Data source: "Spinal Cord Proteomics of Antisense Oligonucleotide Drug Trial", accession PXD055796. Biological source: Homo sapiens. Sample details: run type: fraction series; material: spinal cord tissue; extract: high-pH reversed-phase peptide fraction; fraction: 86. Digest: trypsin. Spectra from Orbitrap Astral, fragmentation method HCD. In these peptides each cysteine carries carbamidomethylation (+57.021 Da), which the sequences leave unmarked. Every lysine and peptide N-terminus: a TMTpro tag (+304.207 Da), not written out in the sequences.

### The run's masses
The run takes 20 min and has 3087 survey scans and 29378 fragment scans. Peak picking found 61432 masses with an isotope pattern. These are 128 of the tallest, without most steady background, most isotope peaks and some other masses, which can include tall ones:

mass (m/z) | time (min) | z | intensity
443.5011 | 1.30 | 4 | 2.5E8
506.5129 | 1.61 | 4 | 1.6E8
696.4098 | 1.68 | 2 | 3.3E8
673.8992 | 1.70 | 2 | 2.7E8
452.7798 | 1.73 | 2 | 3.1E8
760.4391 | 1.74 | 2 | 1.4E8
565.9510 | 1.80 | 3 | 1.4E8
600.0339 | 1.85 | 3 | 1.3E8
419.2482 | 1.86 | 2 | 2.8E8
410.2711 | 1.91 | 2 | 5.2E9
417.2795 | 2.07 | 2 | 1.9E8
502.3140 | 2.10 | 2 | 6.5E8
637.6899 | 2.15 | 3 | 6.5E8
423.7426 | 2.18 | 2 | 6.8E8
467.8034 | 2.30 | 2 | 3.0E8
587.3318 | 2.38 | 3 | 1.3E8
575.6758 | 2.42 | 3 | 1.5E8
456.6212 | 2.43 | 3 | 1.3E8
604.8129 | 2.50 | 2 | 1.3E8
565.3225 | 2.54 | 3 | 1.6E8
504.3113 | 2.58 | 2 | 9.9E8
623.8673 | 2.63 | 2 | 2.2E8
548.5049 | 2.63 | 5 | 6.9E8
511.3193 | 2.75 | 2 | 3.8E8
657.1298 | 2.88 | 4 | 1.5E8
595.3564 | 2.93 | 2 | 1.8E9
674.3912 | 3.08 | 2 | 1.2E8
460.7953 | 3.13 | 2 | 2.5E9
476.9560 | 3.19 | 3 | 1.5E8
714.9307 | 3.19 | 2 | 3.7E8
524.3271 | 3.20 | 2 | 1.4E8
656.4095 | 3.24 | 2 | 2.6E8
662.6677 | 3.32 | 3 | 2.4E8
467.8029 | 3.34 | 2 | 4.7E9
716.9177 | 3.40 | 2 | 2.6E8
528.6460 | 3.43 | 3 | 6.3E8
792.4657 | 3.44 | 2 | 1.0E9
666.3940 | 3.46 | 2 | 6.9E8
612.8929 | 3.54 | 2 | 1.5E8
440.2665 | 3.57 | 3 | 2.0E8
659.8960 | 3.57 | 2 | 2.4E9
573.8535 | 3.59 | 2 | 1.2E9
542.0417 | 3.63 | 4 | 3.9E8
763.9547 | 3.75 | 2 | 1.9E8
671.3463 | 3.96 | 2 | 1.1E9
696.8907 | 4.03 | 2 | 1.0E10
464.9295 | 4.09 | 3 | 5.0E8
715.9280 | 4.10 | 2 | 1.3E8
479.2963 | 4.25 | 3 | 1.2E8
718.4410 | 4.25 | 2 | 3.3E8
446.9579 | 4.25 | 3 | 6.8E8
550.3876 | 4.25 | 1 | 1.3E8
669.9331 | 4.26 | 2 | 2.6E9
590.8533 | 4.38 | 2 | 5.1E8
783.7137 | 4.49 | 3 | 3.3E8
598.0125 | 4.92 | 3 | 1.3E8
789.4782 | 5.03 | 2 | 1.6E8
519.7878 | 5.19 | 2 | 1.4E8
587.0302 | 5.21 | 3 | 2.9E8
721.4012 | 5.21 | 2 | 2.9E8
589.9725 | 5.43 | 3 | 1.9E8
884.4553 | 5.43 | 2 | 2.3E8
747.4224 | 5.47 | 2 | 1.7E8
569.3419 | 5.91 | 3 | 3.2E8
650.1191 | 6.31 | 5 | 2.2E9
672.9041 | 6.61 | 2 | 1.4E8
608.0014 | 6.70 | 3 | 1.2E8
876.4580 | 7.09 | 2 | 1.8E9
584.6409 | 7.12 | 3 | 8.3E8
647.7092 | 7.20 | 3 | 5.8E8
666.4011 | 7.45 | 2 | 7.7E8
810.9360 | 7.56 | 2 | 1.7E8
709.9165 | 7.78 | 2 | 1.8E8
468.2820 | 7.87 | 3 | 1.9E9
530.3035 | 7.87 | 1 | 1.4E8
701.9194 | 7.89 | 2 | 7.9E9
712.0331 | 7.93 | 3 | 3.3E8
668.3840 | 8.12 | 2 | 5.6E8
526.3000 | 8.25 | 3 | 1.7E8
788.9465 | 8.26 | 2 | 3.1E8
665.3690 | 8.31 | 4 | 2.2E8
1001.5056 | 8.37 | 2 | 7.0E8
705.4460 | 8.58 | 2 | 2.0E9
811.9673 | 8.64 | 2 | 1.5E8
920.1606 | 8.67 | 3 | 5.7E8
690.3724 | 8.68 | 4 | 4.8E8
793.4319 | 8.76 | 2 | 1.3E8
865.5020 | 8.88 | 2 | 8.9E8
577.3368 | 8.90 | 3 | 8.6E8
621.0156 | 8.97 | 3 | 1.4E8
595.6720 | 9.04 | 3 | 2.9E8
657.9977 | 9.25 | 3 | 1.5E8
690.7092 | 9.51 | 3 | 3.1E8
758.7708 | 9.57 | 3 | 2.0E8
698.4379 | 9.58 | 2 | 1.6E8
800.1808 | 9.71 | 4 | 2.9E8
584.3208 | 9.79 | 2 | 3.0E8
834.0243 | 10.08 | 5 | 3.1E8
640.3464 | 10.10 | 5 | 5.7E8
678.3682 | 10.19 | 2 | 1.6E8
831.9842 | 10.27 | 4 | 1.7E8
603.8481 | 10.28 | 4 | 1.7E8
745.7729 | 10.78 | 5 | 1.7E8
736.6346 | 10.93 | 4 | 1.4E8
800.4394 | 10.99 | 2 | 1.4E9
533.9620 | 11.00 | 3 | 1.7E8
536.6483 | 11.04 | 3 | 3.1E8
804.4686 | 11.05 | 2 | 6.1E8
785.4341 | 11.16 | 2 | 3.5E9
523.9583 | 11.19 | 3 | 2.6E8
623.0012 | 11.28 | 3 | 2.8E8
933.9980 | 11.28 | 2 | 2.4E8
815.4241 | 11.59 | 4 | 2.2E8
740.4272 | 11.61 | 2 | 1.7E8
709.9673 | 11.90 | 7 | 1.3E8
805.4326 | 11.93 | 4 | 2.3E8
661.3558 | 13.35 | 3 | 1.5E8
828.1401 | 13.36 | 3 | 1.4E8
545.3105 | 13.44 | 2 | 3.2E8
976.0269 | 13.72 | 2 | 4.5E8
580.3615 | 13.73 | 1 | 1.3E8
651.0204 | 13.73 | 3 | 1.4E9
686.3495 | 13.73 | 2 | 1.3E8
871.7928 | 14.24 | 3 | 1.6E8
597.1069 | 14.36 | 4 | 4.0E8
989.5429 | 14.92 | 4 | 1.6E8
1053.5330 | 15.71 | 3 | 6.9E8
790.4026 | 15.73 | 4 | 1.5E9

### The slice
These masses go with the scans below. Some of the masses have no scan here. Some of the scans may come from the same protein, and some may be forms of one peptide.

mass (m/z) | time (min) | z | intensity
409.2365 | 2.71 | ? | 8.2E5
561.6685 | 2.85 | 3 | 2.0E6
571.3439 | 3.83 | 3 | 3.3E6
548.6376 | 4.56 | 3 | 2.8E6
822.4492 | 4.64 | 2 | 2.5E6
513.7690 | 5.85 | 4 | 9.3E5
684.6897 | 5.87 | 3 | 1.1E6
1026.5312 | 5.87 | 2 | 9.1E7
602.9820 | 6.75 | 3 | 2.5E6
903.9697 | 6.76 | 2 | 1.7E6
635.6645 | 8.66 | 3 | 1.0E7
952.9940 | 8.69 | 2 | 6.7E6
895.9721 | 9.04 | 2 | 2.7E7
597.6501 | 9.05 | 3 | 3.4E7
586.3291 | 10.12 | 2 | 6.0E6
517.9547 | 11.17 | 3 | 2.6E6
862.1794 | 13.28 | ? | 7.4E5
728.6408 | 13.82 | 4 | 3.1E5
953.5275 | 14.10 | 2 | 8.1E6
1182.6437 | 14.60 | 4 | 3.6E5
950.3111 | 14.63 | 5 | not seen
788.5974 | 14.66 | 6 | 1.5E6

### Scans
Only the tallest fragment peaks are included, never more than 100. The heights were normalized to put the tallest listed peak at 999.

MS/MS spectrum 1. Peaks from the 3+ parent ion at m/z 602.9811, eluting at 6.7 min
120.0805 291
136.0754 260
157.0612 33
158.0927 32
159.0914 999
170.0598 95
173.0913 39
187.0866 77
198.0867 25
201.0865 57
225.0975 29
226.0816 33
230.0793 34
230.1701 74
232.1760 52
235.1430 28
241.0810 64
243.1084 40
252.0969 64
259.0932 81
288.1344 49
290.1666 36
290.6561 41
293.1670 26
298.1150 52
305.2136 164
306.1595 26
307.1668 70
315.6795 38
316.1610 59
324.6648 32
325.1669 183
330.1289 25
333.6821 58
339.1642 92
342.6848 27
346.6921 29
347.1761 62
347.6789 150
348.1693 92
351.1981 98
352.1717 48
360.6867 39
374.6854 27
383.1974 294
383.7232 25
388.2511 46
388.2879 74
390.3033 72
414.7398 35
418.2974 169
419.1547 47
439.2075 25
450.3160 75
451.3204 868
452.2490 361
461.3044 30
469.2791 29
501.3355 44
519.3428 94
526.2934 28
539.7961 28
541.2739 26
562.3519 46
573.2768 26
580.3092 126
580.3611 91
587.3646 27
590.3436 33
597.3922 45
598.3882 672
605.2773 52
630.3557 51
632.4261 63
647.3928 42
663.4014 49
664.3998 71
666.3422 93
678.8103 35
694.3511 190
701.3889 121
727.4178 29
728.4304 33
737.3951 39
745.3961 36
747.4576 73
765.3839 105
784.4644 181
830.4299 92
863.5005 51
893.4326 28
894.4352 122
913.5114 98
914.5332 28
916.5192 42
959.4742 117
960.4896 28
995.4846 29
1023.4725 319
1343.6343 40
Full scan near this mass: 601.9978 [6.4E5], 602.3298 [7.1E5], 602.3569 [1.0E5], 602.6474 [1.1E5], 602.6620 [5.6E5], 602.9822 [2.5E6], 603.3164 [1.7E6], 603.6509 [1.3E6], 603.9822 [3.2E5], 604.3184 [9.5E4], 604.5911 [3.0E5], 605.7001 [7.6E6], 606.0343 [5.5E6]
ID: M(+15.99)QNAEEWFK - near certain, 99%
Peak identities: 159.0914 (imm(W)), 451.3204 (y1), 598.3882 (y2), 452.2490 (b1), 1023.4725 (b6), 120.0805 (imm(F)), 694.3511 (b3), 784.4644 (y3), 305.2136 (intact tag), 580.3092 (b2), 894.4352 (b5), 701.3889 (b4-CH4SO), 959.4742 (b6-CH4SO), 765.3839 (b4), 913.5114 (y4), 830.4299 (b5-CH4SO), 259.0932 (internal-EE), 241.0810 (internal-EE-H2O), 201.0865 (internal-AE), 630.3557 (b3-CH4SO), 243.1084 (internal-QN), 173.0913 (internal-AE-CO), 737.3951 (a4), 995.4846 (a6), 330.1289 (internal-AEE)

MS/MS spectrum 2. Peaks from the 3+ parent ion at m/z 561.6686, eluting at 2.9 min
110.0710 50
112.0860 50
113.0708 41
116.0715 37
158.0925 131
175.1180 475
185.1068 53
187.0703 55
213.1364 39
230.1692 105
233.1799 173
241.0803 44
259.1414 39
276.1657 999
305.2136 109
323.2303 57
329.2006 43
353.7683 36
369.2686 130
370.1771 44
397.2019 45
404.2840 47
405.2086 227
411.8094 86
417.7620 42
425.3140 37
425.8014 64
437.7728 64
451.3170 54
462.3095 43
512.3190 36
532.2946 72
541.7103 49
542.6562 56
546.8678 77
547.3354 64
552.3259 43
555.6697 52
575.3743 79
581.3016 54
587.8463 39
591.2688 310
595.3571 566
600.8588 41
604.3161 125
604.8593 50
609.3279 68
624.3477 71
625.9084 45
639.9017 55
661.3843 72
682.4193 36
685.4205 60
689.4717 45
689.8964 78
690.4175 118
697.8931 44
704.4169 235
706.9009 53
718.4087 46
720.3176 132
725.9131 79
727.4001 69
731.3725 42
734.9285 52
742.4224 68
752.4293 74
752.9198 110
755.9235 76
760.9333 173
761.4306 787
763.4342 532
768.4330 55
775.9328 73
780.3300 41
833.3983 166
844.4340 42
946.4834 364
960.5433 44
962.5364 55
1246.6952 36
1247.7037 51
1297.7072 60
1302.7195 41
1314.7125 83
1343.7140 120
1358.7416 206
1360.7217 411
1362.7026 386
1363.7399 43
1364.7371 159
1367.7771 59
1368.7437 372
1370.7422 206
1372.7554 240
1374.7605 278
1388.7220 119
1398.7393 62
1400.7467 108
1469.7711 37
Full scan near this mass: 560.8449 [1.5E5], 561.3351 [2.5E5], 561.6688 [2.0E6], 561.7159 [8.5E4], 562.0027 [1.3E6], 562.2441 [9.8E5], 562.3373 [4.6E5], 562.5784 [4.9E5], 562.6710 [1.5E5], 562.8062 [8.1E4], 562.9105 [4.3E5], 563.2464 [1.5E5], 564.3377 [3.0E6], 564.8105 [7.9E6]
ID: KLLEGEETR - near certain, 99%
Peak identities: 276.1657 (y2), 175.1180 (y1), 946.4834 (y8), 591.2688 (y5), 704.4169 (b7^2), 405.2086 (y3), 833.3983 (y7), 720.3176 (y6), 158.0925 (y1-NH3), 369.2686 (b1^2), 305.2136 (intact tag), 575.3743 (b5^2), 546.8678 (b4^2), 425.8014 (b2^2), 639.9017 (b6^2), 555.6697 (precursor-H2O^3), 112.0860 (imm(R-NH3)), 259.1414 (y2-NH3)

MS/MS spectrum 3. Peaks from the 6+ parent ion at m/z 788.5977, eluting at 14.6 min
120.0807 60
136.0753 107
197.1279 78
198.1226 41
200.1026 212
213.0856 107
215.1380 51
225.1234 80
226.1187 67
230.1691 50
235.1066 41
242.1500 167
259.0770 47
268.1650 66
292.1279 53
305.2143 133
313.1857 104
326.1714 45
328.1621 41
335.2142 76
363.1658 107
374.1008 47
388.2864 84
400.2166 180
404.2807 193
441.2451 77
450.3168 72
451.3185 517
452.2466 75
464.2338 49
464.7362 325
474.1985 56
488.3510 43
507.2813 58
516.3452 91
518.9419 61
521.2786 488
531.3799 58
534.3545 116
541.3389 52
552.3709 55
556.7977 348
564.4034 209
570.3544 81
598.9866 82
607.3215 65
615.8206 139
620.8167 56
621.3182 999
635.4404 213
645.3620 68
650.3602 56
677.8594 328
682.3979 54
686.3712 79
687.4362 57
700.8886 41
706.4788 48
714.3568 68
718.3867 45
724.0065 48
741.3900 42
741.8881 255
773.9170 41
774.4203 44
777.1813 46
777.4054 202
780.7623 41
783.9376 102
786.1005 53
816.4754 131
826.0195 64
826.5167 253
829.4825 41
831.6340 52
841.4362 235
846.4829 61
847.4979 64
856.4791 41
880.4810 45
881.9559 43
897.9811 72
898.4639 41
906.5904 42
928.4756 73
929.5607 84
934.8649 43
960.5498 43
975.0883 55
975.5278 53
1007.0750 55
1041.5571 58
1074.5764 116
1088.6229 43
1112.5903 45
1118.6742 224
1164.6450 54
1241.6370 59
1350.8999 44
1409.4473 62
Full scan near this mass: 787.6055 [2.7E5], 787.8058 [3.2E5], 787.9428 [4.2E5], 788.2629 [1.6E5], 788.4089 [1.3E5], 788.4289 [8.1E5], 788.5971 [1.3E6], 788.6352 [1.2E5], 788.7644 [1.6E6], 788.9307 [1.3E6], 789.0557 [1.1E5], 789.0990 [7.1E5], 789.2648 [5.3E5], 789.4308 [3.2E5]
ID: VHEEEIAELQAQIQYAQISVEM(+15.99)DVTKPDLSAALK isolated at M+1 - near certain, 98%
Peak identities: 621.3182 (b8^2), 451.3185 (y1), 521.2786 (b6^2), 556.7977 (b7^2), 677.8594 (b9^2), 464.7362 (b5^2), 741.8881 (b10^2), 826.5167 (y10^2), 841.4362 (b12^2), 1118.6742 (y8), 635.4404 (y3), 200.1026 (internal-QA), 564.4034 (y2), 777.4054 (b11^2), 404.2807 (b1), 400.2166 (b4^2), 242.1500 (internal-LQ), 305.2143 (intact tag), 534.3545 (internal-TK), 363.1658 (internal-QYA), 213.0856 (internal-PD), 136.0753 (imm(Y)), 313.1857 (internal-LQA), 516.3452 (internal-TK-H2O), 441.2451 (internal-LQAQ), 928.4756 (b5), 897.9811 (b13^2), 1241.6370 (b8), 1041.5571 (b6), 1007.0750 (y13^2), 1164.6450 (y16^2), 292.1279 (internal-QY), 541.3389 (b2), 706.4788 (y4), 1112.5903 (b7), 326.1714 (internal-PDL), 906.5904 (y6), 235.1066 (internal-YA), 328.1621 (internal-QAQ)

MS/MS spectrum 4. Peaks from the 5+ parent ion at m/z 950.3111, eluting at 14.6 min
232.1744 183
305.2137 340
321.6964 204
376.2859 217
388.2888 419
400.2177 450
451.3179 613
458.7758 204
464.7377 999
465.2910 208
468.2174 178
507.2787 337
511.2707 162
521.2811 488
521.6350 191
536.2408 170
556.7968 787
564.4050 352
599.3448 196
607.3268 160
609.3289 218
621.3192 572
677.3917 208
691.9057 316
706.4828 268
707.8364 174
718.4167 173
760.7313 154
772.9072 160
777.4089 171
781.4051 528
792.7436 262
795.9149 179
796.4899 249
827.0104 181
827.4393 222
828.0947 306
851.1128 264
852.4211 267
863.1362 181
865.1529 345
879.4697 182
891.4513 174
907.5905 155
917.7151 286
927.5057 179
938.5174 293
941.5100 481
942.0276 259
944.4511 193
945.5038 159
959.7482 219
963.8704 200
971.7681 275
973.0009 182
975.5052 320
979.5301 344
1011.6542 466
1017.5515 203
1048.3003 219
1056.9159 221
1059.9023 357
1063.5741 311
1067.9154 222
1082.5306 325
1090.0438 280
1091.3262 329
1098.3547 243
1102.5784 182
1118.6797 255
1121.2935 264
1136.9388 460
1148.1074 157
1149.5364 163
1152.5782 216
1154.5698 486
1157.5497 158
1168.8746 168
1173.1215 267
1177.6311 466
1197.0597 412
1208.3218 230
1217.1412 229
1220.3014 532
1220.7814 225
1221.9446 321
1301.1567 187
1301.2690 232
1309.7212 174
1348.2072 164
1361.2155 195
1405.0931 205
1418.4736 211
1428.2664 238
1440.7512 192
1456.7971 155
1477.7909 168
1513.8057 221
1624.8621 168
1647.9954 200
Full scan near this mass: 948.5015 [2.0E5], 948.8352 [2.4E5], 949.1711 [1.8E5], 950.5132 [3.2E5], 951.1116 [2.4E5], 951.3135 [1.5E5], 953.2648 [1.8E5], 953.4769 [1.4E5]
ID: unknown

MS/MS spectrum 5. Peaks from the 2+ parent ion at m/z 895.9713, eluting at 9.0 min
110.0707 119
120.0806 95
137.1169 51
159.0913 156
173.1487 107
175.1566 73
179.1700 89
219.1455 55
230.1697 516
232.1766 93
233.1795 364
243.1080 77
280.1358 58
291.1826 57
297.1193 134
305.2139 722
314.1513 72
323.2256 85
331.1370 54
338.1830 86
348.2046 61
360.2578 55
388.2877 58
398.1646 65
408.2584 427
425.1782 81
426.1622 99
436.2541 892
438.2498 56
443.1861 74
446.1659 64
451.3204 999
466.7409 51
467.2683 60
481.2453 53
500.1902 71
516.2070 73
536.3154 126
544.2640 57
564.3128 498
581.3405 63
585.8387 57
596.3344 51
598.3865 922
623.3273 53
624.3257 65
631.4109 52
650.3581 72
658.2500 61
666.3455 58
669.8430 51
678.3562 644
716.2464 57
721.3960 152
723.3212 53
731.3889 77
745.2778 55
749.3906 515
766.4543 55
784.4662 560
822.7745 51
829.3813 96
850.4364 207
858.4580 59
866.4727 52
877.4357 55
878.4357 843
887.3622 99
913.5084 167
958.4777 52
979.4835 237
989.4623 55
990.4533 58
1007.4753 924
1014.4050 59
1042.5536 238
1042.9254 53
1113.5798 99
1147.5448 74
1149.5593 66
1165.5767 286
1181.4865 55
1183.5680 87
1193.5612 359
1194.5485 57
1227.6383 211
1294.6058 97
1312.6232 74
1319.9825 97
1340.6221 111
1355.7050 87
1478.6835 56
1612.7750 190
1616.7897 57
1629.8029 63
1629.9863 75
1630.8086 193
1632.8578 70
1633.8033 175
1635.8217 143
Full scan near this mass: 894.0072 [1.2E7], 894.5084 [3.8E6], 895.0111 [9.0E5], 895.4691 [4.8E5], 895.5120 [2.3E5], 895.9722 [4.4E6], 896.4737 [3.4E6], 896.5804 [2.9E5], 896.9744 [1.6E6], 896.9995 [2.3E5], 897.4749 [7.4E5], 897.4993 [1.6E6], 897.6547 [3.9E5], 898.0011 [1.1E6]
Against scan 1, this peptide measures about 15.99 Da lighter. The peaks in common include that scan's y1, y2, y3 and y4. Moved by the same mass: that scan's b1 to 436.2541, b2 to 564.3128, b3 to 678.3562, b4 to 749.3906, b5 to 878.4357.
ID: MQNAEEWFK - near certain, 99%
Peak identities: 451.3204 (y1), 1007.4753 (b6), 598.3865 (y2), 436.2541 (b1), 878.4357 (b5), 305.2139 (intact tag), 678.3562 (b3), 784.4662 (y3), 749.3906 (b4), 564.3128 (b2), 408.2584 (a1), 1193.5612 (b7), 1042.5536 (y5), 979.4835 (a6), 1227.6383 (y7), 850.4364 (a5), 913.5084 (y4), 159.0913 (imm(W)), 721.3960 (a4), 536.3154 (a2), 1340.6221 (b8), 1113.5798 (y6), 120.0806 (imm(F)), 1355.7050 (y8), 243.1080 (internal-QN), 731.3889 (b4-H2O), 1312.6232 (a8), 443.1861 (internal-QNAE), 516.2070 (internal-AEEW), 650.3581 (a3), 990.4533 (b6-NH3), 766.4543 (y3-H2O), 989.4623 (b6-H2O), 669.8430 (y8-NH3^2)

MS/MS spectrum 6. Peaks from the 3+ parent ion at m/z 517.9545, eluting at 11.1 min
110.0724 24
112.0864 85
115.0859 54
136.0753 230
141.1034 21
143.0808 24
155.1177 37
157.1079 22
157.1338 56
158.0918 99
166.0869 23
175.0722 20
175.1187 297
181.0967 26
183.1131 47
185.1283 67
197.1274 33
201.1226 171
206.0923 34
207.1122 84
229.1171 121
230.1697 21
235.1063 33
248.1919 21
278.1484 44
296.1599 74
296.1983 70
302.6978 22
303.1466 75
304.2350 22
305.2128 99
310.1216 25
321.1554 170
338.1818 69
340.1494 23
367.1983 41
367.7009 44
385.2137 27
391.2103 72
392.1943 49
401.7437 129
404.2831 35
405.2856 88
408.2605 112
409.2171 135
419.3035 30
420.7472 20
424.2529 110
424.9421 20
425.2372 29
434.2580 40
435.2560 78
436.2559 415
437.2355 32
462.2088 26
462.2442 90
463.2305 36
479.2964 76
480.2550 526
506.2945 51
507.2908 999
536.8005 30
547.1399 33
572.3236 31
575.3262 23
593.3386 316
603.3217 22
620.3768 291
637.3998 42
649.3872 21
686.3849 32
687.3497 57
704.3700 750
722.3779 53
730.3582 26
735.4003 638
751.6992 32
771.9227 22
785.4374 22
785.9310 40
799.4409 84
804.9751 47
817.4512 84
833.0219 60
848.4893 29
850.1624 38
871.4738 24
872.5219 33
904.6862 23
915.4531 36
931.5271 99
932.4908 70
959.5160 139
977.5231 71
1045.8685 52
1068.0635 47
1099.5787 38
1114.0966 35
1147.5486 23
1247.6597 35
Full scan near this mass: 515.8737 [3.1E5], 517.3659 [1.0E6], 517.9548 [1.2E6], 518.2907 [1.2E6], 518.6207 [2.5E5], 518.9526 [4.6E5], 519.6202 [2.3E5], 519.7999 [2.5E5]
ID: MALDIE(-18.01)IAAYR - very likely, 90%
Peak identities: 507.2908 (b2), 704.3700 (y6), 735.4003 (b4), 480.2550 (y4), 436.2559 (b1), 593.3386 (y5), 175.1187 (y1), 620.3768 (b3), 136.0753 (imm(Y)), 201.1226 (internal-LD-CO), 321.1554 (y2-NH3), 959.5160 (b6), 409.2171 (y3), 229.1171 (internal-LD), 408.2605 (a1), 305.2128 (intact tag), 931.5271 (a6), 158.0918 (y1-NH3), 462.2442 (y4-H2O), 112.0864 (imm(R-NH3)), 817.4512 (y7), 207.1122 (internal-AY-CO), 799.4409 (y7-H2O), 479.2964 (a2), 296.1599 (internal-E(-18.01)IA), 391.2103 (y3-H2O), 338.1818 (y2), 185.1283 (internal-AL), 687.3497 (y6-NH3), 157.1338 (internal-AL-CO), 115.0859 (internal-AA-CO), 392.1943 (y3-NH3), 278.1484 (internal-E(-18.01)IA-H2O), 367.1983 (internal-E(-18.01)IAA), 1099.5787 (y10-NH3), 915.4531 (y8-NH3), 463.2305 (y4-NH3), 235.1063 (internal-AY), 848.4893 (b5), 143.0808 (internal-AA), 340.1494 (internal-DIE(-18.01)), 157.1079 (y1-H2O)

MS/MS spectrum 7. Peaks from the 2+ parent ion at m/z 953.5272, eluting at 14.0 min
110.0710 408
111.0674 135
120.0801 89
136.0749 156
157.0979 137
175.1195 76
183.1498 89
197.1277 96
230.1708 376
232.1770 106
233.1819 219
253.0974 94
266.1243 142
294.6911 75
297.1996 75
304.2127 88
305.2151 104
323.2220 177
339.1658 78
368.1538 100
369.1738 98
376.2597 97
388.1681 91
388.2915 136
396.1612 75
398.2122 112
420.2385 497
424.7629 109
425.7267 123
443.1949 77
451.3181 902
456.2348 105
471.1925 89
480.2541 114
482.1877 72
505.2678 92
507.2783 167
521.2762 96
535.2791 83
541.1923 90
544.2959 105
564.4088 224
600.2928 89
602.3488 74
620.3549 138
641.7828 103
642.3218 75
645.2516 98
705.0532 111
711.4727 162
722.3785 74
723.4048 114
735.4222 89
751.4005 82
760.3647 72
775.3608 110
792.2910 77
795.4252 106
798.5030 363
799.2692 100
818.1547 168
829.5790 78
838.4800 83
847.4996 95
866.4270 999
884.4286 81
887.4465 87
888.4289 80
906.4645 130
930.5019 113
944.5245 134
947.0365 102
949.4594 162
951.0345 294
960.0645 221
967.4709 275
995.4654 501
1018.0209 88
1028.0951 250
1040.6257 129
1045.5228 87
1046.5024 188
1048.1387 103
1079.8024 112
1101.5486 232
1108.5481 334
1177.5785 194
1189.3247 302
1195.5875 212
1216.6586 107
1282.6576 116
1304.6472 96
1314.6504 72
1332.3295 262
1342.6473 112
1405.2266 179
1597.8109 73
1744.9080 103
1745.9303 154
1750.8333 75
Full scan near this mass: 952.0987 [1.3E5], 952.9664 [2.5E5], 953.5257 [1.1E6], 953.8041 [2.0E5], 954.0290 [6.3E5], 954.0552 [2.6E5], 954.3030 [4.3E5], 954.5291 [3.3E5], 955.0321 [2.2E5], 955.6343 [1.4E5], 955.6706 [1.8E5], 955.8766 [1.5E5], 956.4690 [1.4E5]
ID: DSLMDEISFLK - near certain, 99%
Peak identities: 866.4270 (b5), 451.3181 (y1), 995.4654 (b6), 420.2385 (b1), 798.5030 (y4), 1108.5481 (b7), 967.4709 (a6), 564.4088 (y2), 1195.5875 (b8), 1177.5785 (b8-H2O), 507.2783 (b2), 711.4727 (y3), 620.3549 (b3), 944.5245 (precursor-H2O^2), 1040.6257 (y6), 723.4048 (a4), 1342.6473 (b9), 305.2151 (intact tag), 120.0801 (imm(F)), 751.4005 (b4), 602.3488 (b3-H2O), 1314.6504 (a9)

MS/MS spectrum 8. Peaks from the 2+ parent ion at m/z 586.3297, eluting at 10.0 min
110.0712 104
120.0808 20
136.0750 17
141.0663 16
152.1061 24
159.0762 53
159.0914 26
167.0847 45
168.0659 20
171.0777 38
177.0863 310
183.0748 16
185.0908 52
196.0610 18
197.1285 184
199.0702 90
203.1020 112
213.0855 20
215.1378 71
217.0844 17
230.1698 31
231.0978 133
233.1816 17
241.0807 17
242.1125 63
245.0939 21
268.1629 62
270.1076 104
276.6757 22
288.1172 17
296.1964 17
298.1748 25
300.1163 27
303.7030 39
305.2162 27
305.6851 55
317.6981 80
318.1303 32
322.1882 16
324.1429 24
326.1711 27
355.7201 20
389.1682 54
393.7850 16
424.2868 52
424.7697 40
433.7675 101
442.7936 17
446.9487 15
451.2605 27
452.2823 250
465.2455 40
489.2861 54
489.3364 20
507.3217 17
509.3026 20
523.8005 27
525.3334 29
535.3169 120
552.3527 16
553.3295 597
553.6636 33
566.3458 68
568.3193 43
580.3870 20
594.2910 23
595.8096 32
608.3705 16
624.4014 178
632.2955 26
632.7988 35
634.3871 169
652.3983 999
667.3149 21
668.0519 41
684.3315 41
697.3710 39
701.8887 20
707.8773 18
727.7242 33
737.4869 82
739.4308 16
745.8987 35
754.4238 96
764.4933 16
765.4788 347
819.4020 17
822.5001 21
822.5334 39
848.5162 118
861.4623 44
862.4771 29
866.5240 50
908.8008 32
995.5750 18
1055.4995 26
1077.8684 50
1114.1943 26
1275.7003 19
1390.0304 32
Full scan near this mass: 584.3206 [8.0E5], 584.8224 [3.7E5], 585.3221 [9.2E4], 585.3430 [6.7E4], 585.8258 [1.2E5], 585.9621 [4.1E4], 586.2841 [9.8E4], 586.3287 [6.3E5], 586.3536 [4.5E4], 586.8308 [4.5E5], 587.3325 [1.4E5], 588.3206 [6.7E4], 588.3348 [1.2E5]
ID: FTVLTESA - near certain, 98%
Peak identities: 652.3983 (b3), 553.3295 (b2), 765.4788 (b4), 177.0863 (y2), 452.2823 (b1), 197.1285 (internal-LT-H2O), 624.4014 (a3), 634.3871 (b3-H2O), 231.0978 (internal-TE), 535.3169 (b2-H2O), 848.5162 (b5-H2O), 203.1020 (internal-TE-CO), 737.4869 (a4), 215.1378 (internal-LT), 389.1682 (y4-H2O), 159.0762 (y2-H2O), 424.2868 (a1), 866.5240 (b5), 318.1303 (internal-TES), 525.3334 (a2), 305.2162 (intact tag), 300.1163 (internal-TES-H2O), 120.0808 (imm(F)), 213.0855 (internal-TE-H2O), 995.5750 (b6), 288.1172 (y3-H2O)

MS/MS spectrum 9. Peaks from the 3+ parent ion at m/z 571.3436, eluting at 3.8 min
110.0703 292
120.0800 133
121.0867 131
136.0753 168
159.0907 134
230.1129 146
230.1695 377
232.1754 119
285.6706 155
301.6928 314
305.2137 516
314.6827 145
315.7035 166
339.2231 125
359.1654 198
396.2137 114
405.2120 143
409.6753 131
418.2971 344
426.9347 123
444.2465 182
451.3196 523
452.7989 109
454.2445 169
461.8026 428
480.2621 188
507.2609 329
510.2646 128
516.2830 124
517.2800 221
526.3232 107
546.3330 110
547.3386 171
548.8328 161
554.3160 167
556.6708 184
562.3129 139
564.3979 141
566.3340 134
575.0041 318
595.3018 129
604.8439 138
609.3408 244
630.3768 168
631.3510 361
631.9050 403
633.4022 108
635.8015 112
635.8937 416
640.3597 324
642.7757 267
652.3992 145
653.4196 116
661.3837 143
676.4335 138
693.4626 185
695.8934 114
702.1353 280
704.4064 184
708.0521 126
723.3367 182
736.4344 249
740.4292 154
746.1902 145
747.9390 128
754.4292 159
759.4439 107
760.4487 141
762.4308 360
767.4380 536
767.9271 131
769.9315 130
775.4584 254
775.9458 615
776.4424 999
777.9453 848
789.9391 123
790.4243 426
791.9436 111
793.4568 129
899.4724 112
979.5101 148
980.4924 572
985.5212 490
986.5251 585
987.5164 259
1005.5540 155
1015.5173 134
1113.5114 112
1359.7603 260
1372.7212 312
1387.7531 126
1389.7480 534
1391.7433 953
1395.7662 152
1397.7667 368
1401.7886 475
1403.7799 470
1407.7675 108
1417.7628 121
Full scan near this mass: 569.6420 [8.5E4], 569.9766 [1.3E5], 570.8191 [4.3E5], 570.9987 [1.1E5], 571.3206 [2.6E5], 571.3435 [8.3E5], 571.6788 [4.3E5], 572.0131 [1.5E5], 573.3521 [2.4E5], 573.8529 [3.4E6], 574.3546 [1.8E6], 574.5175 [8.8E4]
ID: LENELRTTK - very likely, 90%
Peak identities: 451.3196 (y1), 305.2137 (intact tag), 461.8026 (y5^2), 790.4243 (b4), 631.3510 (b8^2), 762.4308 (a4), 418.2971 (b1), 547.3386 (b2), 661.3837 (b3), 653.4196 (y3), 452.7989 (y5-H2O^2), 526.3232 (y6^2)

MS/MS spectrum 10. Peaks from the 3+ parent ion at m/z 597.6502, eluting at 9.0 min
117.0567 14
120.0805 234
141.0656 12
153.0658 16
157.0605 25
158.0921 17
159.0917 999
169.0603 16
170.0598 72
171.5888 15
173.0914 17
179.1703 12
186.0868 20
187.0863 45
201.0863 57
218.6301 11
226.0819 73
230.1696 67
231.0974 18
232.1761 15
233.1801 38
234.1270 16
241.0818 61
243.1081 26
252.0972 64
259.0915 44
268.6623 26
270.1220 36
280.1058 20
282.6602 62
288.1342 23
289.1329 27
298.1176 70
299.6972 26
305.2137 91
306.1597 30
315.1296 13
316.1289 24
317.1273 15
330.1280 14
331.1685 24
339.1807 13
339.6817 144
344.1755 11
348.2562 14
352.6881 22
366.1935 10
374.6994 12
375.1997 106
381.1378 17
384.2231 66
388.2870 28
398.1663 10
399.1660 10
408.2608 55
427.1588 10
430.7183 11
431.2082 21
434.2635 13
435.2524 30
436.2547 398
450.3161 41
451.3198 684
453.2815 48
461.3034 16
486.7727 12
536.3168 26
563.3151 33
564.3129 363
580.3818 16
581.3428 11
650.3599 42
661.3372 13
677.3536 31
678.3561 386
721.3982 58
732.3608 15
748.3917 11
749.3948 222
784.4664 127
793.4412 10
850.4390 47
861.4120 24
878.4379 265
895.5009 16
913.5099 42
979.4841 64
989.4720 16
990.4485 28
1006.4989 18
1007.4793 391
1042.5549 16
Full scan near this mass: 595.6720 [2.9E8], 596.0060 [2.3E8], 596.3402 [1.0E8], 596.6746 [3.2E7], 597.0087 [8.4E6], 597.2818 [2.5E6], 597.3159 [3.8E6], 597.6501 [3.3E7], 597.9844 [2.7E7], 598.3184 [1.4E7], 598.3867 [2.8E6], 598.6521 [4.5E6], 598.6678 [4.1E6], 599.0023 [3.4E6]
The same neutral mass as scan 5, in a different charge state and at about the same time. Shared peaks include that scan's b3, b4, b5, b6, y1, y3, y4 and y5.
ID: MQNAEEWFK - near certain, 99%
Peak identities: 159.0917 (imm(W)), 451.3198 (y1), 436.2547 (b1), 1007.4793 (b6), 678.3561 (b3), 564.3129 (b2), 878.4379 (b5), 120.0805 (imm(F)), 749.3948 (b4), 784.4664 (y3), 305.2137 (intact tag), 298.1176 (internal-EW-H2O), 384.2231 (y3-NH3^2), 979.4841 (a6), 241.0818 (internal-EE-H2O), 721.3982 (a4), 201.0863 (internal-AE), 408.2608 (a1), 850.4390 (a5), 259.0915 (internal-EE), 913.5099 (y4), 650.3599 (a3), 990.4485 (b6-NH3), 536.3168 (a2), 299.6972 (y2^2), 243.1081 (internal-QN), 861.4120 (b5-NH3), 316.1289 (internal-EW), 288.1342 (internal-EW-CO), 186.0868 (internal-NA), 231.0974 (internal-EE-CO), 158.0921 (internal-NA-CO), 173.0914 (internal-AE-CO), 580.3818 (y2-H2O), 989.4720 (b6-H2O), 895.5009 (y4-H2O), 1042.5549 (y5), 732.3608 (b4-NH3), 330.1280 (internal-AEE), 315.1296 (internal-NAE)

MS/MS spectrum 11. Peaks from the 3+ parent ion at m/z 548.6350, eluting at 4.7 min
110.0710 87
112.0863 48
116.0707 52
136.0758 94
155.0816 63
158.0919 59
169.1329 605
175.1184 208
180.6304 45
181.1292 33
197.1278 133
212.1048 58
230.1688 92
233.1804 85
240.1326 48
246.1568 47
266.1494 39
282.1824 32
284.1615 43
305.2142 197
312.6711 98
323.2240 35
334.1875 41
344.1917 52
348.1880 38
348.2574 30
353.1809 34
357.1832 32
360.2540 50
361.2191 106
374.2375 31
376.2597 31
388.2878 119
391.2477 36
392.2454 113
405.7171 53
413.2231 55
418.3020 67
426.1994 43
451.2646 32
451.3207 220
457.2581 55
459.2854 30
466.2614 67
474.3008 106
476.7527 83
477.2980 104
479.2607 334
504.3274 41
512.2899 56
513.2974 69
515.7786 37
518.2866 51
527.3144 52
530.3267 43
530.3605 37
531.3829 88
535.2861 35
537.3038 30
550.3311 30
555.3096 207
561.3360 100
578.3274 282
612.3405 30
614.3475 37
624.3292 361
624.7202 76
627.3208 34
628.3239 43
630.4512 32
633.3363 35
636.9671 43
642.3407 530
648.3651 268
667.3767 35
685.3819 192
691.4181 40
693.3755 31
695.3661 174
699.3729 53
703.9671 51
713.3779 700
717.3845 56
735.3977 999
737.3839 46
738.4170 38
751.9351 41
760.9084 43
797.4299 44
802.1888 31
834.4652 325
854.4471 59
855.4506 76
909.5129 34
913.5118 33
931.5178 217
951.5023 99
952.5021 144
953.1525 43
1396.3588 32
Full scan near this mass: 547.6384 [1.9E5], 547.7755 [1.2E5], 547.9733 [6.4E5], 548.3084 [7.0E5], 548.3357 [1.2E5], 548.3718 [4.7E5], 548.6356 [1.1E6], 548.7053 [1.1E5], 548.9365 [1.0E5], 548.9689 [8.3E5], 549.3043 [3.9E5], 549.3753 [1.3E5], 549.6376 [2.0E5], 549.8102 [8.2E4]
ID: SYSAPVSSSLSVR - near certain, 99%
Peak identities: 735.3977 (y7), 713.3779 (b4), 169.1329 (internal-PV-CO), 642.3407 (b3), 624.3292 (b3-H2O), 834.4652 (y8), 648.3651 (y6), 931.5178 (y9), 175.1184 (y1), 555.3096 (b2), 305.2142 (intact tag), 685.3819 (a4), 695.3661 (b4-H2O), 197.1278 (internal-PV), 392.2454 (b1), 361.2191 (y3), 474.3008 (y4), 561.3360 (y5), 136.0758 (imm(Y)), 466.2614 (y9^2), 158.0919 (y1-NH3), 717.3845 (y7-H2O), 457.2581 (y9-H2O^2), 344.1917 (y3-NH3), 527.3144 (a2), 112.0863 (imm(R-NH3)), 284.1615 (internal-PVS), 266.1494 (internal-PVS-H2O), 614.3475 (a3), 913.5118 (y9-H2O)

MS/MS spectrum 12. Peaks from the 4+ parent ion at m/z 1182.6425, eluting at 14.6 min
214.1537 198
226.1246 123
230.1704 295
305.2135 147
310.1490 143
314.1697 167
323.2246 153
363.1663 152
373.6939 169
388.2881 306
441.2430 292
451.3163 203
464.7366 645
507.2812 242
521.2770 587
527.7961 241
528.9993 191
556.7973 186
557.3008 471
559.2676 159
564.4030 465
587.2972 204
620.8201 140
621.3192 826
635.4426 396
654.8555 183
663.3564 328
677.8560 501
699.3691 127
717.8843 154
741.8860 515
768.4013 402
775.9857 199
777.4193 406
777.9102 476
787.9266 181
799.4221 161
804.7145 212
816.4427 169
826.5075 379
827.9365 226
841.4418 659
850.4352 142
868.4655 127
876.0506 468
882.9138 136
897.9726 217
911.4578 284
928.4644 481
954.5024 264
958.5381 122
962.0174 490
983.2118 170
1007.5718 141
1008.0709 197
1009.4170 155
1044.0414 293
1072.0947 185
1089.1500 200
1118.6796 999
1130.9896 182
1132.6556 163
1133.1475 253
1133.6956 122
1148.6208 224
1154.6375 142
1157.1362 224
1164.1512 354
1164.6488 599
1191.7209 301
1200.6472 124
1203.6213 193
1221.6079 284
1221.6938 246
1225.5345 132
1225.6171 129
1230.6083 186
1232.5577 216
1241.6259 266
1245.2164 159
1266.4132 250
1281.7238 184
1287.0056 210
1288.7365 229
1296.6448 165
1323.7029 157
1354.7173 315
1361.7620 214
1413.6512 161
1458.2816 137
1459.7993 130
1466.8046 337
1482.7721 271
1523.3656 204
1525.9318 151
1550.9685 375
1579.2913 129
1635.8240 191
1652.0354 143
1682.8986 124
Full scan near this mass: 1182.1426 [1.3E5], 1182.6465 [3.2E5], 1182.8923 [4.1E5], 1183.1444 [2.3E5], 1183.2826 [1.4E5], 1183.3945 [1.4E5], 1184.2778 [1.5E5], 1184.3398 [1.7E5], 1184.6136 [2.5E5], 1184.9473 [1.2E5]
ID: VHEEEIAELQAQIQYAQISVEM(+15.99)DVTKPDLSAALK isolated at M+2 - near certain, 98%
Peak identities: 1118.6796 (y8), 621.3192 (b8^2), 841.4418 (b12^2), 464.7366 (b5^2), 1164.6488 (y16^2), 521.2770 (b6^2), 741.8860 (b10^2), 677.8560 (b9^2), 962.0174 (b14^2), 928.4644 (b5), 557.3008 (b7^2 isotope), 876.0506 (y11^2), 564.4030 (y2), 777.4193 (b11^2), 768.4013 (b11-H2O^2), 635.4426 (y3), 826.5075 (y10^2), 1550.9685 (y9), 1354.7173 (b9), 441.2430 (internal-LQAQ), 1482.7721 (b10), 1241.6259 (b8), 1133.1475 (y16-CH4SO^2 isotope), 897.9726 (b13^2), 451.3163 (y1), 775.9857 (y9^2), 556.7973 (b7^2), 314.1697 (internal-EIA), 1132.6556 (y16-CH4SO^2), 799.4221 (b4), 363.1663 (internal-QYA), 305.2135 (intact tag), 1652.0354 (y10), 1579.2913 (b25-H2O^2)

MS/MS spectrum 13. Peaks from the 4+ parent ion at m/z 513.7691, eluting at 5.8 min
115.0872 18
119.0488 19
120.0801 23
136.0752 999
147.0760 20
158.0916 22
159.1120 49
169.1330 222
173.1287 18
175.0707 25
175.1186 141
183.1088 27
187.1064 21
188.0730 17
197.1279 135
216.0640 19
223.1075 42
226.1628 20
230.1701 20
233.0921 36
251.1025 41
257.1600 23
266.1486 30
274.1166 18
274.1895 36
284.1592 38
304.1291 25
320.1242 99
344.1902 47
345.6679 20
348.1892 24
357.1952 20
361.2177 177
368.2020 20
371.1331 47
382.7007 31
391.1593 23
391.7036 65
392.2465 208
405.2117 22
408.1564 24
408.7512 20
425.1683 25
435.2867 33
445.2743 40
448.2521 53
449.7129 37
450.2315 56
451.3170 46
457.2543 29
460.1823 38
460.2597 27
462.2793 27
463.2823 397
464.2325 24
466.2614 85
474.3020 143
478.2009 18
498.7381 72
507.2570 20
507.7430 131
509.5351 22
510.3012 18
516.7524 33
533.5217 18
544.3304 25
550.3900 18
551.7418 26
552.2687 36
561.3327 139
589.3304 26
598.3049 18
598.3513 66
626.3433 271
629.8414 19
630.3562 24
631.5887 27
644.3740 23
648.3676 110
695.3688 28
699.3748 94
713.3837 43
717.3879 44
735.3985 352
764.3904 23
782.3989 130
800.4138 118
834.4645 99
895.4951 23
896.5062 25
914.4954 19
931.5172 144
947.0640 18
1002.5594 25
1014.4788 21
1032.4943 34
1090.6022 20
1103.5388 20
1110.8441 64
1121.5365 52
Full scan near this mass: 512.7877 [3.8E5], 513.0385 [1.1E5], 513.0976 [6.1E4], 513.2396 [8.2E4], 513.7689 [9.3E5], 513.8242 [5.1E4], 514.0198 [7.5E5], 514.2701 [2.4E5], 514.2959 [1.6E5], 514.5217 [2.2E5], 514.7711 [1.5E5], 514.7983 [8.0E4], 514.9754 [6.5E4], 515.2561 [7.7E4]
Relative to scan 11, this peptide measures about 408.16 Da heavier. Recurring here: that scan's y3, y4, y5, y6, y7, y8, y9 and y9^2. Shifted by that mass: scan 11's b4 to 1121.5365 (b8 here).
ID: SAYSSYSAPVSSSLSVR - near certain, 99%
Peak identities: 136.0752 (imm(Y)), 463.2823 (b2), 735.3985 (y7), 626.3433 (b3), 169.1330 (internal-PV-CO), 392.2465 (b1), 361.2177 (y3), 931.5172 (y9), 474.3020 (y4), 175.1186 (y1), 561.3327 (y5), 197.1279 (internal-PV), 782.3989 (b5-H2O), 800.4138 (b5), 648.3676 (y6), 834.4645 (y8), 466.2614 (y9^2), 598.3513 (a3), 1121.5365 (b8), 159.1120 (internal-VS-CO), 344.1902 (y3-NH3), 717.3879 (y7-H2O), 713.3837 (b4), 223.1075 (internal-YS-CO), 251.1025 (internal-YS), 445.2743 (b2-H2O), 284.1592 (internal-PVS), 274.1895 (y2), 233.0921 (internal-YS-H2O), 1032.4943 (b7-H2O), 435.2867 (a2), 266.1486 (internal-PVS-H2O), 457.2543 (y9-H2O^2), 695.3688 (b4-H2O), 175.0707 (internal-SS), 1002.5594 (y10), 425.1683 (internal-SSYS), 630.3562 (y6-H2O), 257.1600 (y2-NH3), 158.0916 (y1-NH3), 187.1064 (internal-VS), 1103.5388 (b8-H2O), 368.2020 (y7^2), 147.0760 (internal-SS-CO), 914.4954 (y9-NH3)

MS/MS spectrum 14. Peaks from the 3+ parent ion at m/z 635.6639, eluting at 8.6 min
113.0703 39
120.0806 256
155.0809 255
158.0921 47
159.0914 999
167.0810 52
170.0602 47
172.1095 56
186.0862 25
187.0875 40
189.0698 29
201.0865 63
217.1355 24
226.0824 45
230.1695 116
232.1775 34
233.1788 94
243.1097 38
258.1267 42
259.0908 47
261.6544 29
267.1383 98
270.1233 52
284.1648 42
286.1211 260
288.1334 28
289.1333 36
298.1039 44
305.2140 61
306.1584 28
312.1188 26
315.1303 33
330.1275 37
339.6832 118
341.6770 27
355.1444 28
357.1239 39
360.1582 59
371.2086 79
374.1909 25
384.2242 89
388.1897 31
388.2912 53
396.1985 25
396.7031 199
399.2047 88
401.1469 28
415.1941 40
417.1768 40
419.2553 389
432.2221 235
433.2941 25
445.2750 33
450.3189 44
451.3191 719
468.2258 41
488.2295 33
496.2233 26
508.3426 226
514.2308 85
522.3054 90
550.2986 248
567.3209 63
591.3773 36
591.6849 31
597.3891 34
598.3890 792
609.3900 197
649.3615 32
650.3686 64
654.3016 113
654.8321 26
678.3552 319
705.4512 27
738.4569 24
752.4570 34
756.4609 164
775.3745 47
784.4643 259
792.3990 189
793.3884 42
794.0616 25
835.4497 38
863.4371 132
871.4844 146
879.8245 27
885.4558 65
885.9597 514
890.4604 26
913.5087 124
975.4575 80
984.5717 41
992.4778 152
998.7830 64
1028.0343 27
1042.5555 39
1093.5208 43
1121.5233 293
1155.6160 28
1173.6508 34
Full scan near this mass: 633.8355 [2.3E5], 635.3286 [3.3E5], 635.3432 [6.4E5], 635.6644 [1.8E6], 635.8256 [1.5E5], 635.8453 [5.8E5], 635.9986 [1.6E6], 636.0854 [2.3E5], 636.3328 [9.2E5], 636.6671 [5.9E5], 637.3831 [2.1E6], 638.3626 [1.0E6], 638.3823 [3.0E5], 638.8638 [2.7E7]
Relative to scan 10, the neutral mass is about 114.04 Da heavier. The peaks in common include that scan's y1, y3, y4 and y5. Moved by the same mass: that scan's b1 to 550.2986 (b2 here), b2 to 678.3552 (b3 here), b3 to 792.3990 (b4 here), b4 to 863.4371 (b5 here), b5 to 992.4778 (b6 here).
ID: NMQNAEEWFK - near certain, 99%
Peak identities: 159.0914 (imm(W)), 598.3890 (y2), 451.3191 (y1), 419.2553 (b1), 678.3552 (b3), 1121.5233 (b7), 784.4643 (y3), 120.0806 (imm(F)), 550.2986 (b2), 792.3990 (b4), 992.4778 (b6), 863.4371 (b5), 913.5087 (y4), 522.3054 (a2), 384.2242 (y3-NH3^2), 975.4575 (b6-NH3), 650.3686 (a3), 201.0865 (internal-AE), 305.2140 (intact tag), 259.0908 (internal-EE), 158.0921 (internal-NA-CO), 775.3745 (b4-NH3), 1093.5208 (a7), 1042.5555 (y5), 243.1097 (internal-QN), 330.1275 (internal-AEE), 315.1303 (internal-NAE), 312.1188 (internal-AEE-H2O), 186.0862 (internal-NA)

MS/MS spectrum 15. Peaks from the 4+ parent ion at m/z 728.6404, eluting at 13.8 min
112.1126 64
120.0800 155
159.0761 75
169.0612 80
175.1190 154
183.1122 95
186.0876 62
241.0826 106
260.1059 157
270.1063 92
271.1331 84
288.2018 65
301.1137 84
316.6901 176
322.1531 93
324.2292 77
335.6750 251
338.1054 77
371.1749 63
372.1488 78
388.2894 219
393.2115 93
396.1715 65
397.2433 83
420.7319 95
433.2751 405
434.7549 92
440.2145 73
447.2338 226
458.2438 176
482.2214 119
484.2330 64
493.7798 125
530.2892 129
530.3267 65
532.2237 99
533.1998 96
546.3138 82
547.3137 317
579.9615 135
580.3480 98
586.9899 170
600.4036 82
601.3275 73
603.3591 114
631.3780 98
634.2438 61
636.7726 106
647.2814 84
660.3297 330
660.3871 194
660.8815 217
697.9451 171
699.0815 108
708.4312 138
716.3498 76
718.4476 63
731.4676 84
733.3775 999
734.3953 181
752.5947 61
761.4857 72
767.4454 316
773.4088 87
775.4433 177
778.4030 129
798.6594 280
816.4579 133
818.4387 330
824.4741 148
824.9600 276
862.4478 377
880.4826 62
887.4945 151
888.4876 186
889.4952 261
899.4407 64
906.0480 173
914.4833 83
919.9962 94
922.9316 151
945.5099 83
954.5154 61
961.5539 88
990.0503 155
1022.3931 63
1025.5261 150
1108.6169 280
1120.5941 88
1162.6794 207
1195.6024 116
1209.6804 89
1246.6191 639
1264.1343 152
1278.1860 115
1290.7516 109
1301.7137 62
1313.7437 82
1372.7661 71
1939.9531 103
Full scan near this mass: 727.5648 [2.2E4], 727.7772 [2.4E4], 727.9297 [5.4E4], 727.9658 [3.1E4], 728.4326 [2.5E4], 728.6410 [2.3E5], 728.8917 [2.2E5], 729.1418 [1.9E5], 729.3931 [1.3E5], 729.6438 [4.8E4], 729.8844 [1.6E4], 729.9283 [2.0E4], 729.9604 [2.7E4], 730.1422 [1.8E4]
ID: QNADISAMQDTINKLENELR - near certain, 99%
Peak identities: 733.3775 (b4), 433.2751 (b1), 660.3297 (y5), 547.3137 (b2), 767.4454 (y10^2), 824.9600 (y11^2), 660.3871 (y8^2), 175.1190 (y1), 816.4579 (y11-NH3^2), 530.2892 (b2-NH3), 603.3591 (y7^2), 322.1531 (y5-NH3^2), 773.4088 (y6), 301.1137 (internal-NAD), 945.5099 (y13-H2O^2), 716.3498 (b4-NH3), 601.3275 (b3-NH3), 761.4857 (internal-TINK), 288.2018 (y2), 880.4826 (y12-NH3^2), 954.5154 (y13^2)

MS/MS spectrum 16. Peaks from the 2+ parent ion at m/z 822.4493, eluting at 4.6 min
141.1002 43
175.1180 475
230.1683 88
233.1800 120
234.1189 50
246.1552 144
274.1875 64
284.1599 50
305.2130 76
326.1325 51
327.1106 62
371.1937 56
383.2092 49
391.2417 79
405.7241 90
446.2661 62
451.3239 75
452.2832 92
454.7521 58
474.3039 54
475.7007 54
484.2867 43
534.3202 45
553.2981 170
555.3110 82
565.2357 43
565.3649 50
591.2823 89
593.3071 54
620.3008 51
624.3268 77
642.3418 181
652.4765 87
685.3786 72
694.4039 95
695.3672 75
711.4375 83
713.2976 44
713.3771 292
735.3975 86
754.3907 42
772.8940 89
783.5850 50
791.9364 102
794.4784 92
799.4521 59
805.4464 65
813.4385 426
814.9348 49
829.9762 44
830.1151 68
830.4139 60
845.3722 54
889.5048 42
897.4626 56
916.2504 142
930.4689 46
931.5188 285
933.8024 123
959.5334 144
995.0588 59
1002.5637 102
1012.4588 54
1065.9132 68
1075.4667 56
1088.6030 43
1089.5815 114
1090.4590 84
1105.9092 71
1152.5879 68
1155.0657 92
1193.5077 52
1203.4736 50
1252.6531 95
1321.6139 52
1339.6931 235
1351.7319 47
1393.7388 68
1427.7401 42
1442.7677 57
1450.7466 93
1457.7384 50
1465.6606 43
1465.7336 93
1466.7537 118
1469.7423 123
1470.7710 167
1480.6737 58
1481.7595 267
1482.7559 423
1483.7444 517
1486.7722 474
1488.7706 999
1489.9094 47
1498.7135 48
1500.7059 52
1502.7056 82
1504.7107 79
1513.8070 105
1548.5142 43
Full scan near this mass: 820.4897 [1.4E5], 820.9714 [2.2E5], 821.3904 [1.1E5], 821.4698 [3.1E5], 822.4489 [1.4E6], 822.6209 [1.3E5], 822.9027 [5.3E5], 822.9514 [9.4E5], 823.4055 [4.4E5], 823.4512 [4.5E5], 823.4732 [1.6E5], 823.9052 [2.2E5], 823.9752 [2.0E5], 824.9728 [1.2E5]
Same neutral mass as scan 11, in a different charge state and at about the same time. Recurring here: that scan's b2, b3, b4, y1, y4, y7 and y9.
ID: SYSAPVSSSLSVR - near certain, 99%
Peak identities: 175.1180 (y1), 813.4385 (precursor-H2O^2), 713.3771 (b4), 931.5188 (y9), 642.3418 (b3), 1089.5815 (y11), 1002.5637 (y10), 1252.6531 (y12), 735.3975 (y7), 555.3110 (b2), 624.3268 (b3-H2O), 305.2130 (intact tag), 695.3672 (b4-H2O), 1152.5879 (b9-H2O), 274.1875 (y2), 371.1937 (internal-PVSS), 474.3039 (y4), 284.1599 (internal-PVS)

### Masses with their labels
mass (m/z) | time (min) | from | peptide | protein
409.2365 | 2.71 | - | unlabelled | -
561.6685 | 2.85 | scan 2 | KLLEGEETR | NEFL (or a close relative)
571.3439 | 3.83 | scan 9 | LENELRTTK | NEFL
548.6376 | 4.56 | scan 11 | SYSAPVSSSLSVR | NEFL
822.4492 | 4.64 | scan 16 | SYSAPVSSSLSVR | NEFL
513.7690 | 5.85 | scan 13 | SAYSSYSAPVSSSLSVR | NEFL
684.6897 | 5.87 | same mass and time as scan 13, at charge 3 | SAYSSYSAPVSSSLSVR | NEFL
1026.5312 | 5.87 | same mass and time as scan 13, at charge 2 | SAYSSYSAPVSSSLSVR | NEFL
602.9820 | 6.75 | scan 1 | M(+15.99)QNAEEWFK | NEFL
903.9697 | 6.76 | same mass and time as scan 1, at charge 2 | M(+15.99)QNAEEWFK | NEFL
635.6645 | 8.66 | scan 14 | NMQNAEEWFK | NEFL
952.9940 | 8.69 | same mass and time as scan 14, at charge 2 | NMQNAEEWFK | NEFL
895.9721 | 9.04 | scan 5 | MQNAEEWFK | NEFL
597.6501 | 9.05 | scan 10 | MQNAEEWFK | NEFL
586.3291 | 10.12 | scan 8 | FTVLTESA | NEFL
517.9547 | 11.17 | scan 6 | MALDIE(-18.01)IAAYR | NEFL (or a close relative)
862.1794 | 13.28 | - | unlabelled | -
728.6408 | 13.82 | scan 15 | QNADISAMQDTINKLENELR | NEFL
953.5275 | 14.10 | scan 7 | DSLMDEISFLK | NEFL
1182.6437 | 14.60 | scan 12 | VHEEEIAELQAQIQYAQISVEM(+15.99)DVTKPDLSAALK isolated at M+2 | NEFL
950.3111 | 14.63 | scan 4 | unlabelled | -
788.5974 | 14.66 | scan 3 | VHEEEIAELQAQIQYAQISVEM(+15.99)DVTKPDLSAALK isolated at M+1 | NEFL

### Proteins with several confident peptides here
- Scans 1, 2, 3, 5, 6, 7, 8, 9, 10, 11, 12, 13, 14, 15 and 16: 11 peptides of Neurofilament light polypeptide (NEFL, P07196). These scans cover residues 38-54, 214-224, 226-259, 272-281, 284-291, 340-362 and 380-399 of its 543 residues. 2 of the peptides could also come from a close relative.